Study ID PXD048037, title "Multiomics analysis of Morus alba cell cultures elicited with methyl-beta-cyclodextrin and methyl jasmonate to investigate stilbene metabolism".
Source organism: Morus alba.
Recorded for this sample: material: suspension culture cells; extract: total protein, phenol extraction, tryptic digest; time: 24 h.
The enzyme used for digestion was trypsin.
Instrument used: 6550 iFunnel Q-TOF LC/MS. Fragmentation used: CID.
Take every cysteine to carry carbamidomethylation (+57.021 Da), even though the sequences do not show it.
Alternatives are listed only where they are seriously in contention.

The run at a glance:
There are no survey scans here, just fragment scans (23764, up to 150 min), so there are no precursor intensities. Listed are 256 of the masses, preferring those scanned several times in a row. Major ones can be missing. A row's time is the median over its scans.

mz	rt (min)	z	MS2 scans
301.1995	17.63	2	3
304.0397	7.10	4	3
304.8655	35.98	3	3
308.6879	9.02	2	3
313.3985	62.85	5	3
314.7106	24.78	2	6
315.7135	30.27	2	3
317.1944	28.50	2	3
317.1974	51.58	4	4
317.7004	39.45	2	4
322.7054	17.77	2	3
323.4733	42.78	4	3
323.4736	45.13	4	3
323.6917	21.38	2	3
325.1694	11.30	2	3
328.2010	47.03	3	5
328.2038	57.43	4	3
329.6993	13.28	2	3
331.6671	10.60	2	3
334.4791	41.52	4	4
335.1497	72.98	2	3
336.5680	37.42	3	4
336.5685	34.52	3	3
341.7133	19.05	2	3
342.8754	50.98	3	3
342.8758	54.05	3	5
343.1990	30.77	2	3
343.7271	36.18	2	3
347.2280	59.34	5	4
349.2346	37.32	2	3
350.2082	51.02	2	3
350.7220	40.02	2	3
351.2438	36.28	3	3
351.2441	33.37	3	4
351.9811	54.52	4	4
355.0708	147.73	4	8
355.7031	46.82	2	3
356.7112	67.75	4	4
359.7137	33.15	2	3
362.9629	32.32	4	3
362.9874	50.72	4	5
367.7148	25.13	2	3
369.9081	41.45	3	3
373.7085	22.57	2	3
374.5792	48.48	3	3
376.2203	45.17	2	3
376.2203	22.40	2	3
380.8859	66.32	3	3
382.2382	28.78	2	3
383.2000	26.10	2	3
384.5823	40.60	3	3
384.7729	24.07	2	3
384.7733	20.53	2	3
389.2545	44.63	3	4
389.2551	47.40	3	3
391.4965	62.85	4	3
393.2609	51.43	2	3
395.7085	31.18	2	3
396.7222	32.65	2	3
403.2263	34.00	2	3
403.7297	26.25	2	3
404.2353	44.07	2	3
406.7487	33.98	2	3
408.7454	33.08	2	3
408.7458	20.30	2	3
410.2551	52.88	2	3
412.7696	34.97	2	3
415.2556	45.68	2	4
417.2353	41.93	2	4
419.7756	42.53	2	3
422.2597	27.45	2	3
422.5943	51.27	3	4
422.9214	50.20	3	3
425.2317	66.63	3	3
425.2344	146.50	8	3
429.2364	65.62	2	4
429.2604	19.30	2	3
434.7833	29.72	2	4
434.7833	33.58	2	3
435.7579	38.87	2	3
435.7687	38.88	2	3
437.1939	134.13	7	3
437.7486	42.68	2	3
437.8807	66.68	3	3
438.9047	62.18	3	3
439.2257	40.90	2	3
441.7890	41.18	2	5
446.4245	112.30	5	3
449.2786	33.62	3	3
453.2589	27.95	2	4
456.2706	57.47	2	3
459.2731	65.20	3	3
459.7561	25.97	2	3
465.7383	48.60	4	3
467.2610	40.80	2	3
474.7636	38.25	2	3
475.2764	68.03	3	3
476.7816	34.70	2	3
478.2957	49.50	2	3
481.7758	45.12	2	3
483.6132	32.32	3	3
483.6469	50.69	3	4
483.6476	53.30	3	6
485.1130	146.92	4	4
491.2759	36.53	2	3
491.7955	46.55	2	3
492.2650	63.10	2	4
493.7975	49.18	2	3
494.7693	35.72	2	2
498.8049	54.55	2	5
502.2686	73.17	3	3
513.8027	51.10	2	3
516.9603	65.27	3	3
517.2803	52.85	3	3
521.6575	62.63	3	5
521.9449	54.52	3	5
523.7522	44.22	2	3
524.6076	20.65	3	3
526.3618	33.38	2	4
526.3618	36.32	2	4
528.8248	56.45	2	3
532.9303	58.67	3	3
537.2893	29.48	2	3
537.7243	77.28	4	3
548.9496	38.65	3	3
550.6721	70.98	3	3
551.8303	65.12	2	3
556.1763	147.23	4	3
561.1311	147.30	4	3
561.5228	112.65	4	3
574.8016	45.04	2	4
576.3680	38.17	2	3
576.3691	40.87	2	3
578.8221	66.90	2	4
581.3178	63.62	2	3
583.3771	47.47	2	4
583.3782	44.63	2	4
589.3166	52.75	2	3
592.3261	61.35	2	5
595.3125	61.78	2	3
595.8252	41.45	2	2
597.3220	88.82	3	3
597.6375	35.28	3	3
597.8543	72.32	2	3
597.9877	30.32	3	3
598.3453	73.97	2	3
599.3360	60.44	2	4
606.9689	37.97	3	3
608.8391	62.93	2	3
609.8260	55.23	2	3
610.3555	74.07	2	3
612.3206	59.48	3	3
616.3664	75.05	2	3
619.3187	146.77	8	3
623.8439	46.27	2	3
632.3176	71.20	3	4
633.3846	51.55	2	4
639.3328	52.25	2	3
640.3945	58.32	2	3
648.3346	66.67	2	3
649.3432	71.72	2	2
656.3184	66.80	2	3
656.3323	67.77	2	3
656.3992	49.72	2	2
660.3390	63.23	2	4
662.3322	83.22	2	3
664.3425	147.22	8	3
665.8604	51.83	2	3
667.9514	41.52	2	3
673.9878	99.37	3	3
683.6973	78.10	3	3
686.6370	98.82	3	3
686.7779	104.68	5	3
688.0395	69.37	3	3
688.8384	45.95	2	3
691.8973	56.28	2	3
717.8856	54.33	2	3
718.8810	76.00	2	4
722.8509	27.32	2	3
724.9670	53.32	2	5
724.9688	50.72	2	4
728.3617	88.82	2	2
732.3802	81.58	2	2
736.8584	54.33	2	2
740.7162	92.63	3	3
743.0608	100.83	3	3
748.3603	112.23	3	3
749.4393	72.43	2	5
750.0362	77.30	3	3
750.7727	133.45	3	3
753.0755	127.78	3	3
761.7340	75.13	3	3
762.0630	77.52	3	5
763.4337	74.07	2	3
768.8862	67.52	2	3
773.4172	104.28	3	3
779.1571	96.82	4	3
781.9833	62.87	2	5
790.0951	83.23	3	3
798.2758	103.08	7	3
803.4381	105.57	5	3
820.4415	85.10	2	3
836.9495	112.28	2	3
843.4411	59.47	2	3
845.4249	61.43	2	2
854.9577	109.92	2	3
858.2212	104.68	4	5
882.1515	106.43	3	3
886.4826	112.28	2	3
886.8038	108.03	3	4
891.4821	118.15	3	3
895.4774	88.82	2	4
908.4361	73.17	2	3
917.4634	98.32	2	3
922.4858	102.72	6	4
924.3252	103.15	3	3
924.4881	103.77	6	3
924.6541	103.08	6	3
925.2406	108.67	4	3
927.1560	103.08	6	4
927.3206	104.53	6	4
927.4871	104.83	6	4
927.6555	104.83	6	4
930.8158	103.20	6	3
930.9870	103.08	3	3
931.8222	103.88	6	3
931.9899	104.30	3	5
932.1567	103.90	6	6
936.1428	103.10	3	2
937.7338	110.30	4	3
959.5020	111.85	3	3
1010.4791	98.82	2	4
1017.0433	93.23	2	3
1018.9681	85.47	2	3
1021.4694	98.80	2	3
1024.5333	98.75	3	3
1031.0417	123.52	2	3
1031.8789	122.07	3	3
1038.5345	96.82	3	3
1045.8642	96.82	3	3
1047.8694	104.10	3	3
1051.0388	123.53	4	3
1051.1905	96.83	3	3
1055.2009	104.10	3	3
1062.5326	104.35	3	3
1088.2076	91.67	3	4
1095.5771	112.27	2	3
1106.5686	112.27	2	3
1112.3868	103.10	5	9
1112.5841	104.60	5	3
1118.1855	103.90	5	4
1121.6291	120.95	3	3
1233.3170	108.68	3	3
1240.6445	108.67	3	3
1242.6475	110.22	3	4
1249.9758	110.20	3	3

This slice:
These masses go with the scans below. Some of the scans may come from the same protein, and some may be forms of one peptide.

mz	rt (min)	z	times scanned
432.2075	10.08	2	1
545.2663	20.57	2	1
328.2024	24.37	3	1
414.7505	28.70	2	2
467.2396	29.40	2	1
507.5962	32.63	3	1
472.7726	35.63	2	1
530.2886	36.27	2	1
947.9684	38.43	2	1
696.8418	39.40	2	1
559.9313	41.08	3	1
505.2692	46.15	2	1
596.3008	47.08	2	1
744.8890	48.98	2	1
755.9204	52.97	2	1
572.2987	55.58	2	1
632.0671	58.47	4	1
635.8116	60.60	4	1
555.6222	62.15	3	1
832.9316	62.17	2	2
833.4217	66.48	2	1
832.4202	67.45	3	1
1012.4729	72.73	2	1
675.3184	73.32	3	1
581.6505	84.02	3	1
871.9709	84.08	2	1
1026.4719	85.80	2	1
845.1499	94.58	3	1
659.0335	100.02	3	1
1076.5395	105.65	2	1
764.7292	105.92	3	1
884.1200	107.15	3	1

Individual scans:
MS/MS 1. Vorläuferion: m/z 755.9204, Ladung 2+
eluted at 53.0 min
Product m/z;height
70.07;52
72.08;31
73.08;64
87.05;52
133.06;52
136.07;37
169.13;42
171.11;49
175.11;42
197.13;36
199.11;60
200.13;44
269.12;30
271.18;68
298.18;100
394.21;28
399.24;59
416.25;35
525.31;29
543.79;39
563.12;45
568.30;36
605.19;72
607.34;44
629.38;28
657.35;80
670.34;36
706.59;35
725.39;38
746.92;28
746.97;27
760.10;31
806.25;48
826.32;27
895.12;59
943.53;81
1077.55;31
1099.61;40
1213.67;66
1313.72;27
Possible sequences:
1. TPVGGGVNSLNVQLR: 90%
Source protein: Isocitrate dehydrogenase [NAD] regulatory subunit 1 (L484_006591, W9S8T8, Morus notabilis)
Assignments: {"70.07": "imm. P", "72.08": "imm. V", "87.05": "imm. N", "171.11": "a2", "197.13": "PV internal", "199.11": "b2", "271.18": "y2-17", "298.18": "b3", "394.21": "b5-18", "399.24": "y3-17", "416.25": "y3", "568.30": "b7", "607.34": "y12(2+)", "629.38": "y5", "746.92": "prec-18(2+)", "943.53": "y8", "1099.61": "y10", "1213.67": "y12"}

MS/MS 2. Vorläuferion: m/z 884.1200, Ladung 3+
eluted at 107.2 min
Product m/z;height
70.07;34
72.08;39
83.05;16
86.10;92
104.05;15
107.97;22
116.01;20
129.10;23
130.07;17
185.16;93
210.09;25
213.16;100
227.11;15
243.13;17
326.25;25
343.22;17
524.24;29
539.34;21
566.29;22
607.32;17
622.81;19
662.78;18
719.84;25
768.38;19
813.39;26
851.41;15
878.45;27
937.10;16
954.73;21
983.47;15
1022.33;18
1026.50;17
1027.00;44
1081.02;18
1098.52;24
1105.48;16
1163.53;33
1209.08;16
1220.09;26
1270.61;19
Possible sequences: not identified

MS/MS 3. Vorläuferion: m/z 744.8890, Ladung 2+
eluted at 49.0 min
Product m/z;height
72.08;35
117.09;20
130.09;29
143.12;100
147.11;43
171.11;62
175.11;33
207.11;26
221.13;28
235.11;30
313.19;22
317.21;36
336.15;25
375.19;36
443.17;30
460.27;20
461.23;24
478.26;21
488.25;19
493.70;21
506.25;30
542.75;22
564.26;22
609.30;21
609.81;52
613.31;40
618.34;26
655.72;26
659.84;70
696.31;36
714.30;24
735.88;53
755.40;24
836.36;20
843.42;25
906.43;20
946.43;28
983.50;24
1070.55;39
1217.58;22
Possible sequences:
1. AVTFSDLHTEAGLK: 99%
Source protein: Elongation factor 1-beta 1 (L484_022530, W9R533, Morus notabilis)
Assignments: {"72.08": "imm. V", "130.09": "y1-17", "143.12": "a2", "147.11": "y1", "171.11": "b2", "317.21": "y3", "336.15": "TFS internal", "488.25": "b5-18", "506.25": "b5", "609.30": "y11(2+)", "618.34": "y6", "659.84": "y12(2+)", "735.88": "prec-18(2+)", "755.40": "y7", "983.50": "y9", "1070.55": "y10", "1217.58": "y11"}

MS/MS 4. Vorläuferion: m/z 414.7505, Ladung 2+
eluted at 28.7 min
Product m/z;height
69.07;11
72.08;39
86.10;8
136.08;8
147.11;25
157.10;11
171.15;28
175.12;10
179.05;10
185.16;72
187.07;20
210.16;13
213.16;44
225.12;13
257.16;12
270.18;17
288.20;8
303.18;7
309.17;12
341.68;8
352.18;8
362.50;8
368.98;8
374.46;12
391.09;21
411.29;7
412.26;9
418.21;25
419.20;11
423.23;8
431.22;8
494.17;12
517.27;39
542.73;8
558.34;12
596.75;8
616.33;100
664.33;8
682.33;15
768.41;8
Possible sequences:
1. VLVVDAGR: 98%
Source protein: ABC-type xenobiotic transporter (L484_001439, W9SEQ8, Morus notabilis)
Assignments: {"72.08": "imm. V", "86.10": "imm. L/I", "175.12": "y1", "185.16": "a2", "213.16": "b2", "303.18": "y3", "411.29": "b4", "418.21": "y4", "517.27": "y5", "616.33": "y6"}

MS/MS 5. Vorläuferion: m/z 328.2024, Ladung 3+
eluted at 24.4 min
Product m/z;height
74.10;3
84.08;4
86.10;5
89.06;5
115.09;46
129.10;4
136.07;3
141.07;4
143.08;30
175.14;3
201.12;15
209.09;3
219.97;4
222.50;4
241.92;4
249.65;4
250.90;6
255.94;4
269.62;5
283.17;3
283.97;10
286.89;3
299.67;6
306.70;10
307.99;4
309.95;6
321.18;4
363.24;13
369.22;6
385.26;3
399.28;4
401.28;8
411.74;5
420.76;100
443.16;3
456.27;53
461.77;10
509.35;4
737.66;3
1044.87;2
Possible sequences:
1. AADLARPLR: 90%
Source protein: UspA domain-containing protein (L484_000044, W9SF43, Morus notabilis)
Assignments: {"86.10": "imm. L/I", "115.09": "a2", "143.08": "b2", "299.67": "b6(2+)", "306.70": "y5(2+)", "363.24": "y6(2+)", "385.26": "y3", "420.76": "y7(2+)", "456.27": "y8(2+)"}

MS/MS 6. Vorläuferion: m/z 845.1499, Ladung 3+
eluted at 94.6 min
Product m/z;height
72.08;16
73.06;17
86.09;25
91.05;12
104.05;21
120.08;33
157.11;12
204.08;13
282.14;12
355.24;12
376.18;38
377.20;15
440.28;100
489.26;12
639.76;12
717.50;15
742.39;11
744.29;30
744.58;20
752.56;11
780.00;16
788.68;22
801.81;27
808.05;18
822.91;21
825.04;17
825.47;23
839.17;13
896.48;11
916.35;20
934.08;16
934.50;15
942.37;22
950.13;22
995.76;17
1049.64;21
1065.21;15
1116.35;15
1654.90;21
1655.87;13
Possible sequences:
1. (+27.99)-TVFIIGATNRPDIIDPALLRPGR: 35%
Source protein: Cell division cycle protein 48-like protein (L484_024355, W9RWY6, Morus notabilis), if the peptide is right
Assignments: {"72.08": "imm. V", "157.11": "y1-18", "376.18": "b3", "440.28": "y8(2+)", "489.26": "b4", "1654.90": "b15"}

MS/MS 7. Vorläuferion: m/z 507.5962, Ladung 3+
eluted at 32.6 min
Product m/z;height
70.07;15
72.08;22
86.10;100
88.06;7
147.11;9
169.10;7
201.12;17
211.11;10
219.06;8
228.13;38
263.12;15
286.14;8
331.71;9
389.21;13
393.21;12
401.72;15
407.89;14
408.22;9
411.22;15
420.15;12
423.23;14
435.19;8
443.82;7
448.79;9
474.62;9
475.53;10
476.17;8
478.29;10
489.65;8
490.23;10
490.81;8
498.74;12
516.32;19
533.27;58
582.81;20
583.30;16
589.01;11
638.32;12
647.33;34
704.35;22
Possible sequences:
1. LNEVGYDDVGGVRK: 99%
Source protein: a variant or close relative of Cell division cycle protein 48-like protein (L484_024355, W9RWY6, Morus notabilis)
Assignments: {"72.08": "imm. V", "86.10": "imm. L/I", "147.11": "y1", "211.11": "b2-17", "228.13": "b2", "423.23": "y8(2+)", "516.32": "y5", "533.27": "y10(2+)", "582.81": "y11(2+)", "638.32": "y12-18(2+)", "647.33": "y12(2+)", "704.35": "y13(2+)"}

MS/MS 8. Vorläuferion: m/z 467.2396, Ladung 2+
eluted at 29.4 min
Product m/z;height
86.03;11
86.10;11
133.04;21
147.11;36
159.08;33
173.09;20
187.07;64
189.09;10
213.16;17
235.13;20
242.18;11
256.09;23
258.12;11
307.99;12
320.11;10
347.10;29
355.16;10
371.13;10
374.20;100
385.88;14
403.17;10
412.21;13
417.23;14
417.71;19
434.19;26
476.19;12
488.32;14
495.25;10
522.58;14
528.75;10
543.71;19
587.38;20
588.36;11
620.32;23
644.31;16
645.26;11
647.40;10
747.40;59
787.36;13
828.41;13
Possible sequences:
1. DACVEIVK: 90%
Source protein: proline--tRNA ligase (L484_022724, W9T0E9, Morus notabilis)
Assignments: {"86.10": "imm. L/I", "133.04": "imm. C(cam)", "147.11": "y1", "159.08": "a2", "187.07": "b2", "213.16": "IV internal", "347.10": "b3", "374.20": "y6(2+)", "488.32": "y4", "587.38": "y5", "747.40": "y6", "787.36": "b7"}

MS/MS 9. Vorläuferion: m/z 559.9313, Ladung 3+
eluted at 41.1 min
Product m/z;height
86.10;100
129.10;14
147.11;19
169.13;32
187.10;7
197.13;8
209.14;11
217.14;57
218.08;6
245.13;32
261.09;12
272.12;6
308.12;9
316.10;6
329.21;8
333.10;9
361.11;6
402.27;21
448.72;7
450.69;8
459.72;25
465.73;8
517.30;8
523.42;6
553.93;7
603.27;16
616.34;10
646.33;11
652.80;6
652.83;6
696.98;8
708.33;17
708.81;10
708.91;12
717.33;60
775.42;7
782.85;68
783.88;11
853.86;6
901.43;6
Possible sequences:
1. LMEVHGDYSEDVGVK: 99%
Source protein: Small ribosomal subunit protein eS1 (L484_006165, W9QKG7, Morus notabilis)
Assignments: {"86.10": "imm. L/I", "129.10": "y1-18", "147.11": "y1", "217.14": "a2", "245.13": "b2", "261.09": "ME internal", "402.27": "y4", "448.72": "y8(2+)", "517.30": "y5", "553.93": "prec-18(3+)", "603.27": "y11(2+)", "646.33": "y6", "652.80": "y12(2+)", "708.33": "y13-18(2+)", "708.81": "y13-17(2+)", "717.33": "y13(2+)", "782.85": "y14(2+)"}

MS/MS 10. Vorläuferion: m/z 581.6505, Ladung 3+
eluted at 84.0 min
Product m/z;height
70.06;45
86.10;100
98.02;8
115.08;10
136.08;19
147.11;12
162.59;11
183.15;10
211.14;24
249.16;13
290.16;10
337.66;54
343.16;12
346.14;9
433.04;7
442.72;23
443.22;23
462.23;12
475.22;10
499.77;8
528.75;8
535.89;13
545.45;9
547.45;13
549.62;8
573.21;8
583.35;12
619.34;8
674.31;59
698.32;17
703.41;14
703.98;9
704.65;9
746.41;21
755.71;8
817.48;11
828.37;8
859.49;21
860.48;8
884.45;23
Possible sequences:
1. LDQLIYIPLPDEASR: 90%
Source protein: a variant or close relative of Cell division cycle protein 48-like protein (L484_024355, W9RWY6, Morus notabilis)
Assignments: {"70.06": "imm. P", "86.10": "imm. L/I", "136.08": "imm. Y", "183.15": "IP-28 internal", "211.14": "IP internal", "337.66": "y6(2+)", "442.72": "y8(2+)", "462.23": "y4", "583.35": "b5", "674.31": "y6", "746.41": "b6", "859.49": "b7", "884.45": "y8"}

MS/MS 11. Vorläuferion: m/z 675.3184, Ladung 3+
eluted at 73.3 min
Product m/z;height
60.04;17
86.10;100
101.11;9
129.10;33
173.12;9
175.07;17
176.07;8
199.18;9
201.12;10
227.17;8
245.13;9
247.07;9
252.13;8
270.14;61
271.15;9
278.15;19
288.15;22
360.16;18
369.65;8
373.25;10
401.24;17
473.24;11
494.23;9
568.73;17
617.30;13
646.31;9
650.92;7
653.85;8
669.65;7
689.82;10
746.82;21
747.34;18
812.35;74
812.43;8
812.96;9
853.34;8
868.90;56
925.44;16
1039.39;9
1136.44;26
Possible sequences:
1. SSILMDIKPWDDETDMK: 99%
Source protein: Elongation factor 1-beta 1 (L484_022530, W9R533, Morus notabilis)
Assignments: {"60.04": "a1", "86.10": "imm. L/I", "101.11": "imm. K", "129.10": "y1-18", "175.07": "b2", "199.18": "IL-28 internal", "227.17": "IL internal", "245.13": "LM internal", "270.14": "b3-18", "278.15": "y2", "288.15": "b3", "360.16": "LMD internal", "369.65": "y6(2+)", "401.24": "b4", "473.24": "ILMD internal", "494.23": "y4", "568.73": "y9(2+)", "617.30": "y15(3+)", "646.31": "y16(3+)", "669.65": "prec-17(3+)", "746.82": "y12(2+)", "812.35": "y13(2+)", "853.34": "y7", "868.90": "y14(2+)", "925.44": "y15(2+)", "1039.39": "y8", "1136.44": "y9"}

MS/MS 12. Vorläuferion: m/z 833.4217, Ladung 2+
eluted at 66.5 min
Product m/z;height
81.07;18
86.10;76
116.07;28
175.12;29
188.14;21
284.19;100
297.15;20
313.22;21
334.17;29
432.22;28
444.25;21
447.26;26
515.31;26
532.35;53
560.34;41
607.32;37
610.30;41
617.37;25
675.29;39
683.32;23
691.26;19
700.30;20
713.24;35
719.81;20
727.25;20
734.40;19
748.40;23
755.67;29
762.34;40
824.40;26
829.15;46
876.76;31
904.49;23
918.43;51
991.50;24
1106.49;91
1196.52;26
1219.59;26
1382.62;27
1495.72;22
Possible sequences:
1. GILYLGMGVSGGEEGAR: 50%
2. GLLYLGMGVSGGEEGAR: 50%
Leucine and isoleucine cannot be told apart here.
Source protein: 6-phosphogluconate dehydrogenase, decarboxylating (L484_026532, W9QZ41, Morus notabilis)
Assignments (first sequence): {"86.10": "imm. L/I", "175.12": "y1", "284.19": "b3", "334.17": "YLG internal", "432.22": "y4", "447.26": "b4", "532.35": "a5", "560.34": "b5", "610.30": "y13(2+)", "617.37": "b6", "675.29": "y7", "683.32": "y14-17(2+)", "748.40": "b7", "762.34": "y8", "824.40": "prec-18(2+)", "904.49": "b9", "918.43": "y10", "1106.49": "y12", "1219.59": "y13", "1382.62": "y14", "1495.72": "y15"}

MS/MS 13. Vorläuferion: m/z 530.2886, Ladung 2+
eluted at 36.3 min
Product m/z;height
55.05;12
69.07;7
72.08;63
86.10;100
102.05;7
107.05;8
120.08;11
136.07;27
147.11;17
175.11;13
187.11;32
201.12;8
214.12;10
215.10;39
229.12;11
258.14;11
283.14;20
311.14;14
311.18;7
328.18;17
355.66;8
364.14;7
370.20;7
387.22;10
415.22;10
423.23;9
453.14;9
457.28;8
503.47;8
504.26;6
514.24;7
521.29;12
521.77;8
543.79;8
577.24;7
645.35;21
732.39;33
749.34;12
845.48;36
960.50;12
Possible sequences:
1. VDISGVNVEK: 99%
Source protein: a variant or close relative of 60S ribosomal protein L6 (L484_028056, W9SWB4, Morus notabilis)
Assignments: {"72.08": "imm. V", "86.10": "imm. L/I", "147.11": "y1", "187.11": "a2", "201.12": "IS internal", "214.12": "VN internal", "215.10": "b2", "229.12": "DI internal", "258.14": "y2-18", "328.18": "b3", "387.22": "a4", "415.22": "b4", "423.23": "y8(2+)", "521.77": "prec-17(2+)", "645.35": "y6", "732.39": "y7", "845.48": "y8", "960.50": "y9"}

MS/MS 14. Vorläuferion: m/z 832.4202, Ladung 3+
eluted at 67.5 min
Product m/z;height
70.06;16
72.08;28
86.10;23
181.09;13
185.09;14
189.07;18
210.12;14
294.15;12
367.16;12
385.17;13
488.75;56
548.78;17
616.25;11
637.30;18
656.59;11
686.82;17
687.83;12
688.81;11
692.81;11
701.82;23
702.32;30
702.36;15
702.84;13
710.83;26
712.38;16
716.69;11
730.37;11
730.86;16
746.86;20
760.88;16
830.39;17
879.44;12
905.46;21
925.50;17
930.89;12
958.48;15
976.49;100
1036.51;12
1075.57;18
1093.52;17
Possible sequences:
1. FSLSHSVFMGPTEVPSQSSETIK: 90%
Source protein: Mitochondrial import receptor subunit TOM40-1-like protein (L484_021734, W9RWE4, Morus notabilis)
Assignments: {"70.06": "imm. P", "72.08": "imm. V", "86.10": "imm. L/I", "488.75": "y9(2+)", "637.30": "b12-18(2+)", "701.82": "b13-18(2+)", "702.32": "b13-18(2+) iso1", "710.83": "b13(2+)", "730.37": "y14(2+)", "879.44": "y8", "905.46": "b8", "958.48": "y9-18", "976.49": "y9", "1075.57": "y10", "1093.52": "b10"}

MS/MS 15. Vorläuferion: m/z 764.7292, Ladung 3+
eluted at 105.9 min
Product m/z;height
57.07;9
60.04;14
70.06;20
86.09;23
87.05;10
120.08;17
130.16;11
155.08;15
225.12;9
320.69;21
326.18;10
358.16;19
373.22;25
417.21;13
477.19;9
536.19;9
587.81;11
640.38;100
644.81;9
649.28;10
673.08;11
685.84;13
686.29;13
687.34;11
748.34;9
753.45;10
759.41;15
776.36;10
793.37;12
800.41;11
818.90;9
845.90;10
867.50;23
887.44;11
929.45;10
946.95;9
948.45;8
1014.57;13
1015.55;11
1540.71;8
Possible sequences:
1. ELDLYASLVNCFNLPGLPTR: 90%
Source protein: Isocitrate dehydrogenase [NAD] regulatory subunit 1 (L484_006591, W9S8T8, Morus notabilis)
Assignments: {"70.06": "imm. P", "86.09": "imm. L/I", "87.05": "imm. N", "120.08": "imm. F", "155.08": "PG internal", "225.12": "b2-18", "320.69": "y6(2+)", "358.16": "b3", "373.22": "y3", "536.19": "NCFN internal", "587.81": "y10(2+)", "640.38": "y6", "685.84": "y12-17(2+)", "687.34": "b6-18", "753.45": "y7", "867.50": "y8", "887.44": "b8-18", "1014.57": "y9"}

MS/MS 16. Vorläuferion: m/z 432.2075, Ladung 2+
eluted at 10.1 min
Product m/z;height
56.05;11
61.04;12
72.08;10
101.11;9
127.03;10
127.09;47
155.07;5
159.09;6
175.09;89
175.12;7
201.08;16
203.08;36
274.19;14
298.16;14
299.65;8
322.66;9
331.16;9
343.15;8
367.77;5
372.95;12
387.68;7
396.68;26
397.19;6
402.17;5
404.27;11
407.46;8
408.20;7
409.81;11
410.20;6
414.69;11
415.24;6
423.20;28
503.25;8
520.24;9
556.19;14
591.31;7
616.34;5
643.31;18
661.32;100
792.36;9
Possible sequences:
1. AMGTNDVR: 95%
Source protein: 60S ribosomal protein L31 (L484_005476, W9QLF2, Morus notabilis)
Assignments: {"72.08": "imm. V", "175.09": "a2", "175.12": "y1", "203.08": "b2", "274.19": "y2", "331.16": "y6(2+)", "387.68": "y7-18(2+)", "396.68": "y7(2+)", "423.20": "prec-18(2+)", "503.25": "y4", "643.31": "y6-18", "661.32": "y6", "792.36": "y7"}

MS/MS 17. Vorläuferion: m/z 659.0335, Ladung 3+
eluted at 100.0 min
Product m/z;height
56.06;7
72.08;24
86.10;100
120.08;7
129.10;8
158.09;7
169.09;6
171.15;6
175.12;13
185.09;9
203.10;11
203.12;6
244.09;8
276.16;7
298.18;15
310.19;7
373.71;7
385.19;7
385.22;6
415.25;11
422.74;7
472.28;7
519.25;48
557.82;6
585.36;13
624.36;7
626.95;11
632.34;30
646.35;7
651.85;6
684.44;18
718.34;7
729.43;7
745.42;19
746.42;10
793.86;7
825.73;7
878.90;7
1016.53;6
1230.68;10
Possible sequences:
1. TTIVGLVFQDGVILGADTR: 99%
Source protein: Proteasome subunit beta (L484_017699, W9SWZ3, Morus notabilis)
Assignments: {"72.08": "imm. V", "86.10": "imm. L/I", "120.08": "imm. F", "158.09": "y1-17", "175.12": "y1", "185.09": "b2-18", "244.09": "QD internal", "276.16": "y2", "298.18": "b3-18", "415.25": "b4", "422.74": "y8(2+)", "472.28": "b5", "519.25": "y5", "585.36": "b6", "632.34": "y6", "646.35": "y12(2+)", "684.44": "b7", "745.42": "y7", "1016.53": "y10", "1230.68": "b12"}

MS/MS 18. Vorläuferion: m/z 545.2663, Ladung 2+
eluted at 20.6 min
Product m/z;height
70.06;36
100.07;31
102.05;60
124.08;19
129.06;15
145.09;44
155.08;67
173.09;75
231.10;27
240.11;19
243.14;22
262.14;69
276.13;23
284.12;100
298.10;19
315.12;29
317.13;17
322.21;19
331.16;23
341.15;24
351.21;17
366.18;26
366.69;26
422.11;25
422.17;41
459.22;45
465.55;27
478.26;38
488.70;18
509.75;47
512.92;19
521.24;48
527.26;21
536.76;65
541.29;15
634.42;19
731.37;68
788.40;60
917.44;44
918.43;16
Possible sequences:
1. ATEGPIVCDK: 99%
Source protein: Proteasome subunit beta (L484_017699, W9SWZ3, Morus notabilis)
Assignments: {"70.06": "imm. P", "145.09": "a2", "155.08": "b2-18", "173.09": "b2", "231.10": "TE internal", "262.14": "y2", "284.12": "b3-18", "341.15": "b4-18", "422.17": "y3", "459.22": "y8(2+)", "509.75": "y9(2+)", "521.24": "y4", "536.76": "prec-17(2+)", "731.37": "y6", "788.40": "y7", "917.44": "y8"}

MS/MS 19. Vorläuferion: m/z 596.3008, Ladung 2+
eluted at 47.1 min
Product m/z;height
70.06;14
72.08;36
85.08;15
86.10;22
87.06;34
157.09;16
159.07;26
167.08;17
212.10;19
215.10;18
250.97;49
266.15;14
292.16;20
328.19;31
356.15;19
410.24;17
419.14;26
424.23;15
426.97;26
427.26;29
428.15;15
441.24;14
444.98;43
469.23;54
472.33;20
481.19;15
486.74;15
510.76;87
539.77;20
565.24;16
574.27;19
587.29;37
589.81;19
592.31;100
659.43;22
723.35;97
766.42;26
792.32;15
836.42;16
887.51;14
Possible sequences:
1. NGPSLMPGGSFK: 90%
Source protein: 6-phosphogluconate dehydrogenase, decarboxylating (L484_026532, W9QZ41, Morus notabilis)
Assignments: {"70.06": "imm. P", "86.10": "imm. L/I", "87.06": "a1", "212.10": "PGG internal", "356.15": "b4", "469.23": "b5", "510.76": "y10(2+)", "587.29": "prec-18(2+)", "592.31": "y6", "723.35": "y7", "836.42": "y8"}

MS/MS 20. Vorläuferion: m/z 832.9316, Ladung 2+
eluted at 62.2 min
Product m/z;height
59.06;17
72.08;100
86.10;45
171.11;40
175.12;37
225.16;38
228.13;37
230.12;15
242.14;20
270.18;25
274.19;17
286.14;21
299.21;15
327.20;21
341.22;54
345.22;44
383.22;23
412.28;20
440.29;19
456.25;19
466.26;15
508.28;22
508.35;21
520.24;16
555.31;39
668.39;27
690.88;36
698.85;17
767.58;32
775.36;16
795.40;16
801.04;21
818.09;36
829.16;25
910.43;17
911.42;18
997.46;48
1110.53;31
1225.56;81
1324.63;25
Possible sequences:
1. IGVAVDLSDESAYAVR: 99%
Source protein: UspA domain-containing protein (L484_000044, W9SF43, Morus notabilis)
Assignments: {"72.08": "imm. V", "86.10": "imm. L/I", "171.11": "b2", "270.18": "b3", "274.19": "y2", "327.20": "GVAV internal", "341.22": "b4", "345.22": "y3", "440.29": "b5", "508.28": "y4", "555.31": "b6", "668.39": "b7", "795.40": "y7", "910.43": "y8", "911.42": "y8 iso1", "997.46": "y9", "1110.53": "y10", "1225.56": "y11", "1324.63": "y12"}

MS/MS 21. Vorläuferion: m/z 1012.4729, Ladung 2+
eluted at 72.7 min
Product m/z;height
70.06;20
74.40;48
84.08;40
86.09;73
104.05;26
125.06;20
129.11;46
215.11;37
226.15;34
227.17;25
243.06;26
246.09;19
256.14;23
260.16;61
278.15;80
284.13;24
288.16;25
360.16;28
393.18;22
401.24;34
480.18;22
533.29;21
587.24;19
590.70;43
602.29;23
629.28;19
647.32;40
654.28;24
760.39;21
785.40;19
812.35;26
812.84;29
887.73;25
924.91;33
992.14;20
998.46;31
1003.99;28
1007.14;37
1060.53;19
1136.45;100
Same neutral mass as scan 11, at another charge. Shared peaks include scan 11's b4, y2, y9 and y13(2+).
Possible sequences:
1. SSILMDIKPWDDETDMK: 90%
Source protein: Elongation factor 1-beta 1 (L484_022530, W9R533, Morus notabilis)
Assignments: {"70.06": "imm. P", "84.08": "imm. K-17", "86.09": "imm. L/I", "104.05": "imm. M", "260.16": "a3", "278.15": "y2", "393.18": "y3", "401.24": "b4", "629.28": "b6-18", "760.39": "b7", "812.35": "y13(2+)", "1136.45": "y9"}

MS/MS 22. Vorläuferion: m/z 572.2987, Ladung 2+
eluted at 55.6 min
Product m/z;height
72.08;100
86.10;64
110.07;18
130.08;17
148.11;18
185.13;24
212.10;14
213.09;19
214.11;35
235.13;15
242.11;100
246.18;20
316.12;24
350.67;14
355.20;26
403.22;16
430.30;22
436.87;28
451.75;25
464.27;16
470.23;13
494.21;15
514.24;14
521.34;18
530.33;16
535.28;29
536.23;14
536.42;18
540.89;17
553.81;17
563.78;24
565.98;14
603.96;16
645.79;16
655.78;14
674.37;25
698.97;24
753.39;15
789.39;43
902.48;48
Possible sequences:
1. (+27.99)-GGVIDEDALVK: 85%
Source protein: D-3-phosphoglycerate dehydrogenase (L484_027470, W9RY65, Morus notabilis)
Assignments: {"72.08": "imm. V", "86.10": "imm. L/I", "185.13": "AL internal", "242.11": "b3", "246.18": "y2", "355.20": "b4", "430.30": "y4", "451.75": "y8(2+)", "470.23": "b5", "563.78": "prec-17(2+)", "674.37": "y6", "789.39": "y7", "902.48": "y8"}

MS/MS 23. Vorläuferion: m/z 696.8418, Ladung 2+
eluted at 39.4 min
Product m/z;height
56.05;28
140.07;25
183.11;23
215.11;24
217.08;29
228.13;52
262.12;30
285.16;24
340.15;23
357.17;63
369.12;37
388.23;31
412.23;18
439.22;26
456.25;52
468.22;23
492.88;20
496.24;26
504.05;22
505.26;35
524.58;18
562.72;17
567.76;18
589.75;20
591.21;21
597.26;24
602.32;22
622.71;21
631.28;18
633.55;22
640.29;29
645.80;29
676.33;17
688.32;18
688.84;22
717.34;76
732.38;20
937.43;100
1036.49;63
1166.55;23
Against scan 7, the neutral mass is about 128.10 Da lighter. The peaks in common include that scan's b2. Moved by the same mass, divided by the ion's charge: that scan's y5 to 388.23 (y4 here), y13(2+) to 640.29 (y12(2+) here).
Possible sequences:
1. LNEVGYDDVGGVR: 99%
Source protein: a variant or close relative of Cell division cycle protein 48-like protein (L484_024355, W9RWY6, Morus notabilis)
Assignments: {"228.13": "b2", "340.15": "b3-17", "357.17": "b3", "388.23": "y4", "439.22": "b4-17", "456.25": "b4", "496.24": "b5-17", "602.32": "y6", "631.28": "y12-18(2+)", "640.29": "y12(2+)", "676.33": "b6", "688.32": "prec-17(2+)", "717.34": "y7", "937.43": "y9", "1036.49": "y10"}

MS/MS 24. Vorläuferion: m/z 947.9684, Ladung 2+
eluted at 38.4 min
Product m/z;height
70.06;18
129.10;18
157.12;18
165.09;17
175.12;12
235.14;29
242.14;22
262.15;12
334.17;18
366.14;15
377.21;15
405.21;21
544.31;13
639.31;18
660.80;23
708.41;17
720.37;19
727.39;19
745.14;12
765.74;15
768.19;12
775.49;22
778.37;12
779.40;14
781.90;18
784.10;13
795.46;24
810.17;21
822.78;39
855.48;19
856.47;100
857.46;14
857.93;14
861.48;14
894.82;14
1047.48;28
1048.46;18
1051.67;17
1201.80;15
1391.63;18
Possible sequences:
1. VYAAVSEKPGDSFPNASR: 90%
Source protein: Elongation factor 1-beta 1 (L484_022530, W9R533, Morus notabilis)
Assignments: {"70.06": "imm. P", "175.12": "y1", "235.14": "a2", "262.15": "y2", "334.17": "b3", "377.21": "a4", "405.21": "b4", "720.37": "b7", "778.37": "y7", "1047.48": "y10", "1391.63": "y13"}

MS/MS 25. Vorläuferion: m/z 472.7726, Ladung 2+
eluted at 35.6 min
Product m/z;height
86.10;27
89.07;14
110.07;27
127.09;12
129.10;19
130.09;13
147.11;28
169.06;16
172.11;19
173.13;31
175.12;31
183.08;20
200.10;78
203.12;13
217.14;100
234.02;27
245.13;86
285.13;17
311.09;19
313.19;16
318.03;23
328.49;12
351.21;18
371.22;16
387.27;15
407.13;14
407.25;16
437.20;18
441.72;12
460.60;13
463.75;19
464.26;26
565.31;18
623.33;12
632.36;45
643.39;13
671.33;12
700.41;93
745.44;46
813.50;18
Possible sequences:
1. MIGQQIVR: 85%
Source protein: Polyadenylate-binding protein RBP47B (L484_017881, W9SPF1, Morus notabilis)
Assignments: {"86.10": "imm. L/I", "175.12": "y1", "217.14": "a2", "245.13": "b2", "387.27": "y3", "407.25": "y7(2+)", "464.26": "prec-17(2+)", "643.39": "y5", "700.41": "y6", "813.50": "y7"}

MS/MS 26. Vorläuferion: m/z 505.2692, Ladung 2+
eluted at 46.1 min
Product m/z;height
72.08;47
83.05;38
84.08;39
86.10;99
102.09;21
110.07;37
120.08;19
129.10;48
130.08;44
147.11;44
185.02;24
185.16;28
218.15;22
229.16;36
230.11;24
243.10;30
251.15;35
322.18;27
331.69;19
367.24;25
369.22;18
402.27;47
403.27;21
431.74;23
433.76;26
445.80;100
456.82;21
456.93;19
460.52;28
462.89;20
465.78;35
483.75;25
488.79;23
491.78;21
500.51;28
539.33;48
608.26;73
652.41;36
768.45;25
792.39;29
Possible sequences:
1. (+27.99)-DVDLHALAK: 70%
Source protein: Cell division cycle protein 48-like protein (L484_024355, W9RWY6, Morus notabilis), if the peptide is right
Assignments: {"72.08": "imm. V", "86.10": "imm. L/I", "110.07": "imm. H", "129.10": "y1-18", "147.11": "y1", "218.15": "y2", "243.10": "b2", "402.27": "y4", "433.76": "y8(2+)", "539.33": "y5", "608.26": "b5", "652.41": "y6", "792.39": "b7"}

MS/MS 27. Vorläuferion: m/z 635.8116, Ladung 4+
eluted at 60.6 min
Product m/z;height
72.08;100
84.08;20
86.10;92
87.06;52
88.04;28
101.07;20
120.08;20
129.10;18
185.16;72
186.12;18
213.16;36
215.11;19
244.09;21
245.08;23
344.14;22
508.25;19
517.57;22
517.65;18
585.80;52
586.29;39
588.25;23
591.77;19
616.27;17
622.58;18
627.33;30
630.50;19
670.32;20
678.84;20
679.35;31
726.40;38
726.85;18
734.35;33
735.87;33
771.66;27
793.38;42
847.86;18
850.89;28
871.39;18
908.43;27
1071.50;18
Possible sequences:
1. LVVDEAVNDDNSVVSLHPETMEK: 99%
Source protein: Cell division cycle protein 48-like protein (L484_024355, W9RWY6, Morus notabilis)
Assignments: {"72.08": "imm. V", "84.08": "imm. K-17", "86.10": "imm. L/I", "87.06": "imm. N", "88.04": "imm. D", "129.10": "y1-18", "185.16": "a2", "213.16": "b2", "245.08": "DE internal", "508.25": "y4", "585.80": "y10(2+)", "627.33": "b6", "670.32": "y12-17(2+)", "678.84": "y12(2+)", "726.40": "b7", "726.85": "y13-18(2+)", "734.35": "y6", "735.87": "y13(2+)", "793.38": "y14(2+)", "850.89": "y15(2+)", "871.39": "y7", "1071.50": "y9"}

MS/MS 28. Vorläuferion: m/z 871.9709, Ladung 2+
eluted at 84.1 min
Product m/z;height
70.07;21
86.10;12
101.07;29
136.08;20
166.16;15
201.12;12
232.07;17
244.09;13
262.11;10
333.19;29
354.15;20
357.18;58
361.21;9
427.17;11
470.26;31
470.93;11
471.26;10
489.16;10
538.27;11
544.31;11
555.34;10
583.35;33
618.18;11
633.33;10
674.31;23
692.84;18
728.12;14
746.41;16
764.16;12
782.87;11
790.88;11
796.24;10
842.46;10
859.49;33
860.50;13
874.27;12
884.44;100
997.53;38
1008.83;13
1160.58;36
Same neutral mass as scan 10, in a different charge state and at about the same time. The peaks in common include that scan's b5, b6, b7, y6 and y8.
Possible sequences:
1. LDQLIYIPLPDEASR: 99%
Source protein: a variant or close relative of Cell division cycle protein 48-like protein (L484_024355, W9RWY6, Morus notabilis)
Assignments: {"70.07": "imm. P", "86.10": "imm. L/I", "101.07": "imm. Q", "136.08": "imm. Y", "244.09": "DQ internal", "333.19": "y3", "357.18": "b3", "470.26": "b4", "583.35": "b5", "674.31": "y6", "746.41": "b6", "842.46": "b7-17", "859.49": "b7", "884.44": "y8", "997.53": "y9", "1160.58": "y10"}

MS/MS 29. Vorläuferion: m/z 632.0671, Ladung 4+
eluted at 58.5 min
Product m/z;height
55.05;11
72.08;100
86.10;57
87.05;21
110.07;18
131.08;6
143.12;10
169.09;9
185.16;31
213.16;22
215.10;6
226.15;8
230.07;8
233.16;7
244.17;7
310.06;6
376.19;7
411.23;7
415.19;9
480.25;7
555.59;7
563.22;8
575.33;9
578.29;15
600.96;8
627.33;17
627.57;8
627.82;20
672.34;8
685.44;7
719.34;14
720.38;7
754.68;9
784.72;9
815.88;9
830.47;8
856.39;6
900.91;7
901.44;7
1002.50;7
Possible sequences:
1. LVVDEAVNDDNSVVSLHPNTMEK: 90%
Source protein: a variant or close relative of Cell division cycle protein 48-like protein (L484_024355, W9RWY6, Morus notabilis)
Assignments: {"72.08": "imm. V", "86.10": "imm. L/I", "87.05": "imm. N", "110.07": "imm. H", "185.16": "a2", "213.16": "b2", "215.10": "VD internal", "578.29": "y10(2+)", "627.33": "b6", "627.82": "y11(2+)", "719.34": "y6", "856.39": "y7"}

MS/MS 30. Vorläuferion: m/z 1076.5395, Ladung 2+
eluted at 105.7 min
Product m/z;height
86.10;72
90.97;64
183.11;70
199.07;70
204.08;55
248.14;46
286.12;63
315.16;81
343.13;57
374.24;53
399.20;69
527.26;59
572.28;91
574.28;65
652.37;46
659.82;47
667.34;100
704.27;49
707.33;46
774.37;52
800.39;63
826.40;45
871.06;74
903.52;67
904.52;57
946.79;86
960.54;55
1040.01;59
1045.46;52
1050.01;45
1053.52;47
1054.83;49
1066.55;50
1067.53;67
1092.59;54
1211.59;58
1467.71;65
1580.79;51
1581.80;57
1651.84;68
Possible sequences:
1. GSLGWAIDMNFGSLESLVQK: 90%
Source protein: Superoxide dismutase (L484_011225, W9RUJ9, Morus notabilis)
Assignments: {"86.10": "imm. L/I", "315.16": "b4", "374.24": "y3", "572.28": "b6", "667.34": "b7-18", "800.39": "b8", "903.52": "y8", "960.54": "y9", "1045.46": "b10", "1067.53": "prec-18(2+)", "1467.71": "y13", "1580.79": "y14", "1581.80": "y14 iso1", "1651.84": "y15"}

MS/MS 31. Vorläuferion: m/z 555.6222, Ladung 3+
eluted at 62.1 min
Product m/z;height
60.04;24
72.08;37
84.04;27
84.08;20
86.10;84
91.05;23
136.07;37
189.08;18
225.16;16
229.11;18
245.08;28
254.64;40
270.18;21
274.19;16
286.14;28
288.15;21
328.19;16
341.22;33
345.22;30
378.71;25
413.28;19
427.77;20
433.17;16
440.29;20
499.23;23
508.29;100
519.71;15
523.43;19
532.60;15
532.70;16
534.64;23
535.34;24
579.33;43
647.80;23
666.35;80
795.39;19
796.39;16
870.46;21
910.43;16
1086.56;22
The same neutral mass as scan 20, in a different charge state and at about the same time. Recurring here: that scan's b4, b5, y2, y3, y4, y7 and y8.
Possible sequences:
1. IGVAVDLSDESAYAVR: 99%
Source protein: UspA domain-containing protein (L484_000044, W9SF43, Morus notabilis)
Assignments: {"72.08": "imm. V", "86.10": "imm. L/I", "136.07": "imm. Y", "245.08": "DE internal", "274.19": "y2", "286.14": "AVD internal", "341.22": "b4", "345.22": "y3", "440.29": "b5", "499.23": "y9(2+)", "508.29": "y4", "579.33": "y5", "666.35": "y6", "795.39": "y7", "870.46": "b9", "910.43": "y8"}

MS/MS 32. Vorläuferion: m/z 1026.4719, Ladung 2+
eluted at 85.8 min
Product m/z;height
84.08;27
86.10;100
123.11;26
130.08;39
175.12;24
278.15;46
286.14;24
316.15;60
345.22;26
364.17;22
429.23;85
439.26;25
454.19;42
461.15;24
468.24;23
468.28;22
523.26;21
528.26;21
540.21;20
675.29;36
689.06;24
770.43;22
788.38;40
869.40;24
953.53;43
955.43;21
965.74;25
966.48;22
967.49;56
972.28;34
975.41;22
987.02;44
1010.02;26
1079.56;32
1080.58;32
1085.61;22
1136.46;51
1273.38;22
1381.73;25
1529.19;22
Possible sequences:
1. (+27.99)-SSILMDIKPWDDETDMK: 40%
Source protein: Elongation factor 1-beta 1 (L484_022530, W9R533, Morus notabilis), if the peptide is right
Assignments: {"84.08": "imm. K-17", "86.10": "imm. L/I", "130.08": "y1-17", "278.15": "y2", "316.15": "b3", "429.23": "b4", "461.15": "DDET internal", "675.29": "b6", "788.38": "b7", "1136.46": "y9"}

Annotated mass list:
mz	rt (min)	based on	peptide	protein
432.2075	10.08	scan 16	AMGTNDVR	60S ribosomal protein L31 (W9QLF2)
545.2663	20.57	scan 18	ATEGPIVCDK	Proteasome subunit beta (W9SWZ3)
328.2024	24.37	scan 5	AADLARPLR	UspA domain-containing protein (W9SF43)
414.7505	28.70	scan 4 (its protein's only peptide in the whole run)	VLVVDAGR	ABC-type xenobiotic transporter (W9SEQ8) (rests on one peptide)
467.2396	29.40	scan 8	DACVEIVK	proline--tRNA ligase (W9T0E9)
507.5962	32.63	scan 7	LNEVGYDDVGGVRK	a variant or close relative of Cell division cycle protein 48-like protein (W9RWY6)
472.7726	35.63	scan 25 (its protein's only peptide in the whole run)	MIGQQIVR	Polyadenylate-binding protein RBP47B (W9SPF1) (rests on one peptide)
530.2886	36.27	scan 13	VDISGVNVEK	a variant or close relative of 60S ribosomal protein L6 (W9SWB4)
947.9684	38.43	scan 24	VYAAVSEKPGDSFPNASR	Elongation factor 1-beta 1 (W9R533)
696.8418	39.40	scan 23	LNEVGYDDVGGVR	a variant or close relative of Cell division cycle protein 48-like protein (W9RWY6)
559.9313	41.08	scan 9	LMEVHGDYSEDVGVK	Small ribosomal subunit protein eS1 (W9QKG7)
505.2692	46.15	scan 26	(+27.99)-DVDLHALAK (uncertain)	Cell division cycle protein 48-like protein (W9RWY6), if the peptide is right
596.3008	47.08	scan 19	NGPSLMPGGSFK	6-phosphogluconate dehydrogenase, decarboxylating (W9QZ41)
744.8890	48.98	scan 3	AVTFSDLHTEAGLK	Elongation factor 1-beta 1 (W9R533)
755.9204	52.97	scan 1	TPVGGGVNSLNVQLR	Isocitrate dehydrogenase [NAD] regulatory subunit 1 (W9S8T8)
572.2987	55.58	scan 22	(+27.99)-GGVIDEDALVK	D-3-phosphoglycerate dehydrogenase (W9RY65)
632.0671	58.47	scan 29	LVVDEAVNDDNSVVSLHPNTMEK	a variant or close relative of Cell division cycle protein 48-like protein (W9RWY6)
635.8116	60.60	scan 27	LVVDEAVNDDNSVVSLHPETMEK	Cell division cycle protein 48-like protein (W9RWY6)
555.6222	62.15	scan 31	IGVAVDLSDESAYAVR	UspA domain-containing protein (W9SF43)
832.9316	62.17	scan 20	IGVAVDLSDESAYAVR	UspA domain-containing protein (W9SF43)
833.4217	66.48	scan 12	GILYLGMGVSGGEEGAR (I or L uncertain)	6-phosphogluconate dehydrogenase, decarboxylating (W9QZ41)
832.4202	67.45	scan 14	FSLSHSVFMGPTEVPSQSSETIK	Mitochondrial import receptor subunit TOM40-1-like protein (W9RWE4)
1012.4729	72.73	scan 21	SSILMDIKPWDDETDMK	Elongation factor 1-beta 1 (W9R533)
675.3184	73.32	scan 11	SSILMDIKPWDDETDMK	Elongation factor 1-beta 1 (W9R533)
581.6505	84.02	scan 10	LDQLIYIPLPDEASR	a variant or close relative of Cell division cycle protein 48-like protein (W9RWY6)
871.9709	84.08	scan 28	LDQLIYIPLPDEASR	a variant or close relative of Cell division cycle protein 48-like protein (W9RWY6)
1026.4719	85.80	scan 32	(+27.99)-SSILMDIKPWDDETDMK (only a guess)	Elongation factor 1-beta 1 (W9R533), if the peptide is right
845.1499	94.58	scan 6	(+27.99)-TVFIIGATNRPDIIDPALLRPGR (only a guess)	Cell division cycle protein 48-like protein (W9RWY6), if the peptide is right
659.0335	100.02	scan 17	TTIVGLVFQDGVILGADTR	Proteasome subunit beta (W9SWZ3)
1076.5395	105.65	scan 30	GSLGWAIDMNFGSLESLVQK	Superoxide dismutase (W9RUJ9)
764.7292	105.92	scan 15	ELDLYASLVNCFNLPGLPTR	Isocitrate dehydrogenase [NAD] regulatory subunit 1 (W9S8T8)
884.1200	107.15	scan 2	unknown	-

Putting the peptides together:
- Scans 1 and 15: 2 peptides of Isocitrate dehydrogenase [NAD] regulatory subunit 1 (L484_006591, W9S8T8, Morus notabilis). These scans cover residues 101-115 and 117-136 of its 366 residues.
- Scans 3, 11, 21 and 24: 3 peptides of Elongation factor 1-beta 1 (L484_022530, W9R533, Morus notabilis). These scans cover residues 2-15, 39-56 and 134-150 of its 222 residues. Scan 32 may belong here too.
- Scans 5, 20 and 31: 2 peptides of UspA domain-containing protein (L484_000044, W9SF43, Morus notabilis). These scans cover residues 57-72 and 144-152 of its 285 residues.
- Scans 7, 10, 23, 27, 28 and 29: 5 peptides of Cell division cycle protein 48-like protein (L484_024355, W9RWY6, Morus notabilis) or of its close relatives. Scans 6 and 26 may belong here too.
- Scans 12 and 19: 2 peptides of 6-phosphogluconate dehydrogenase, decarboxylating (L484_026532, W9QZ41, Morus notabilis). These scans cover residues 123-151 of its 485 residues.
- Scans 17 and 18: 2 peptides of Proteasome subunit beta (L484_017699, W9SWZ3, Morus notabilis). These scans cover residues 40-68 of its 273 residues.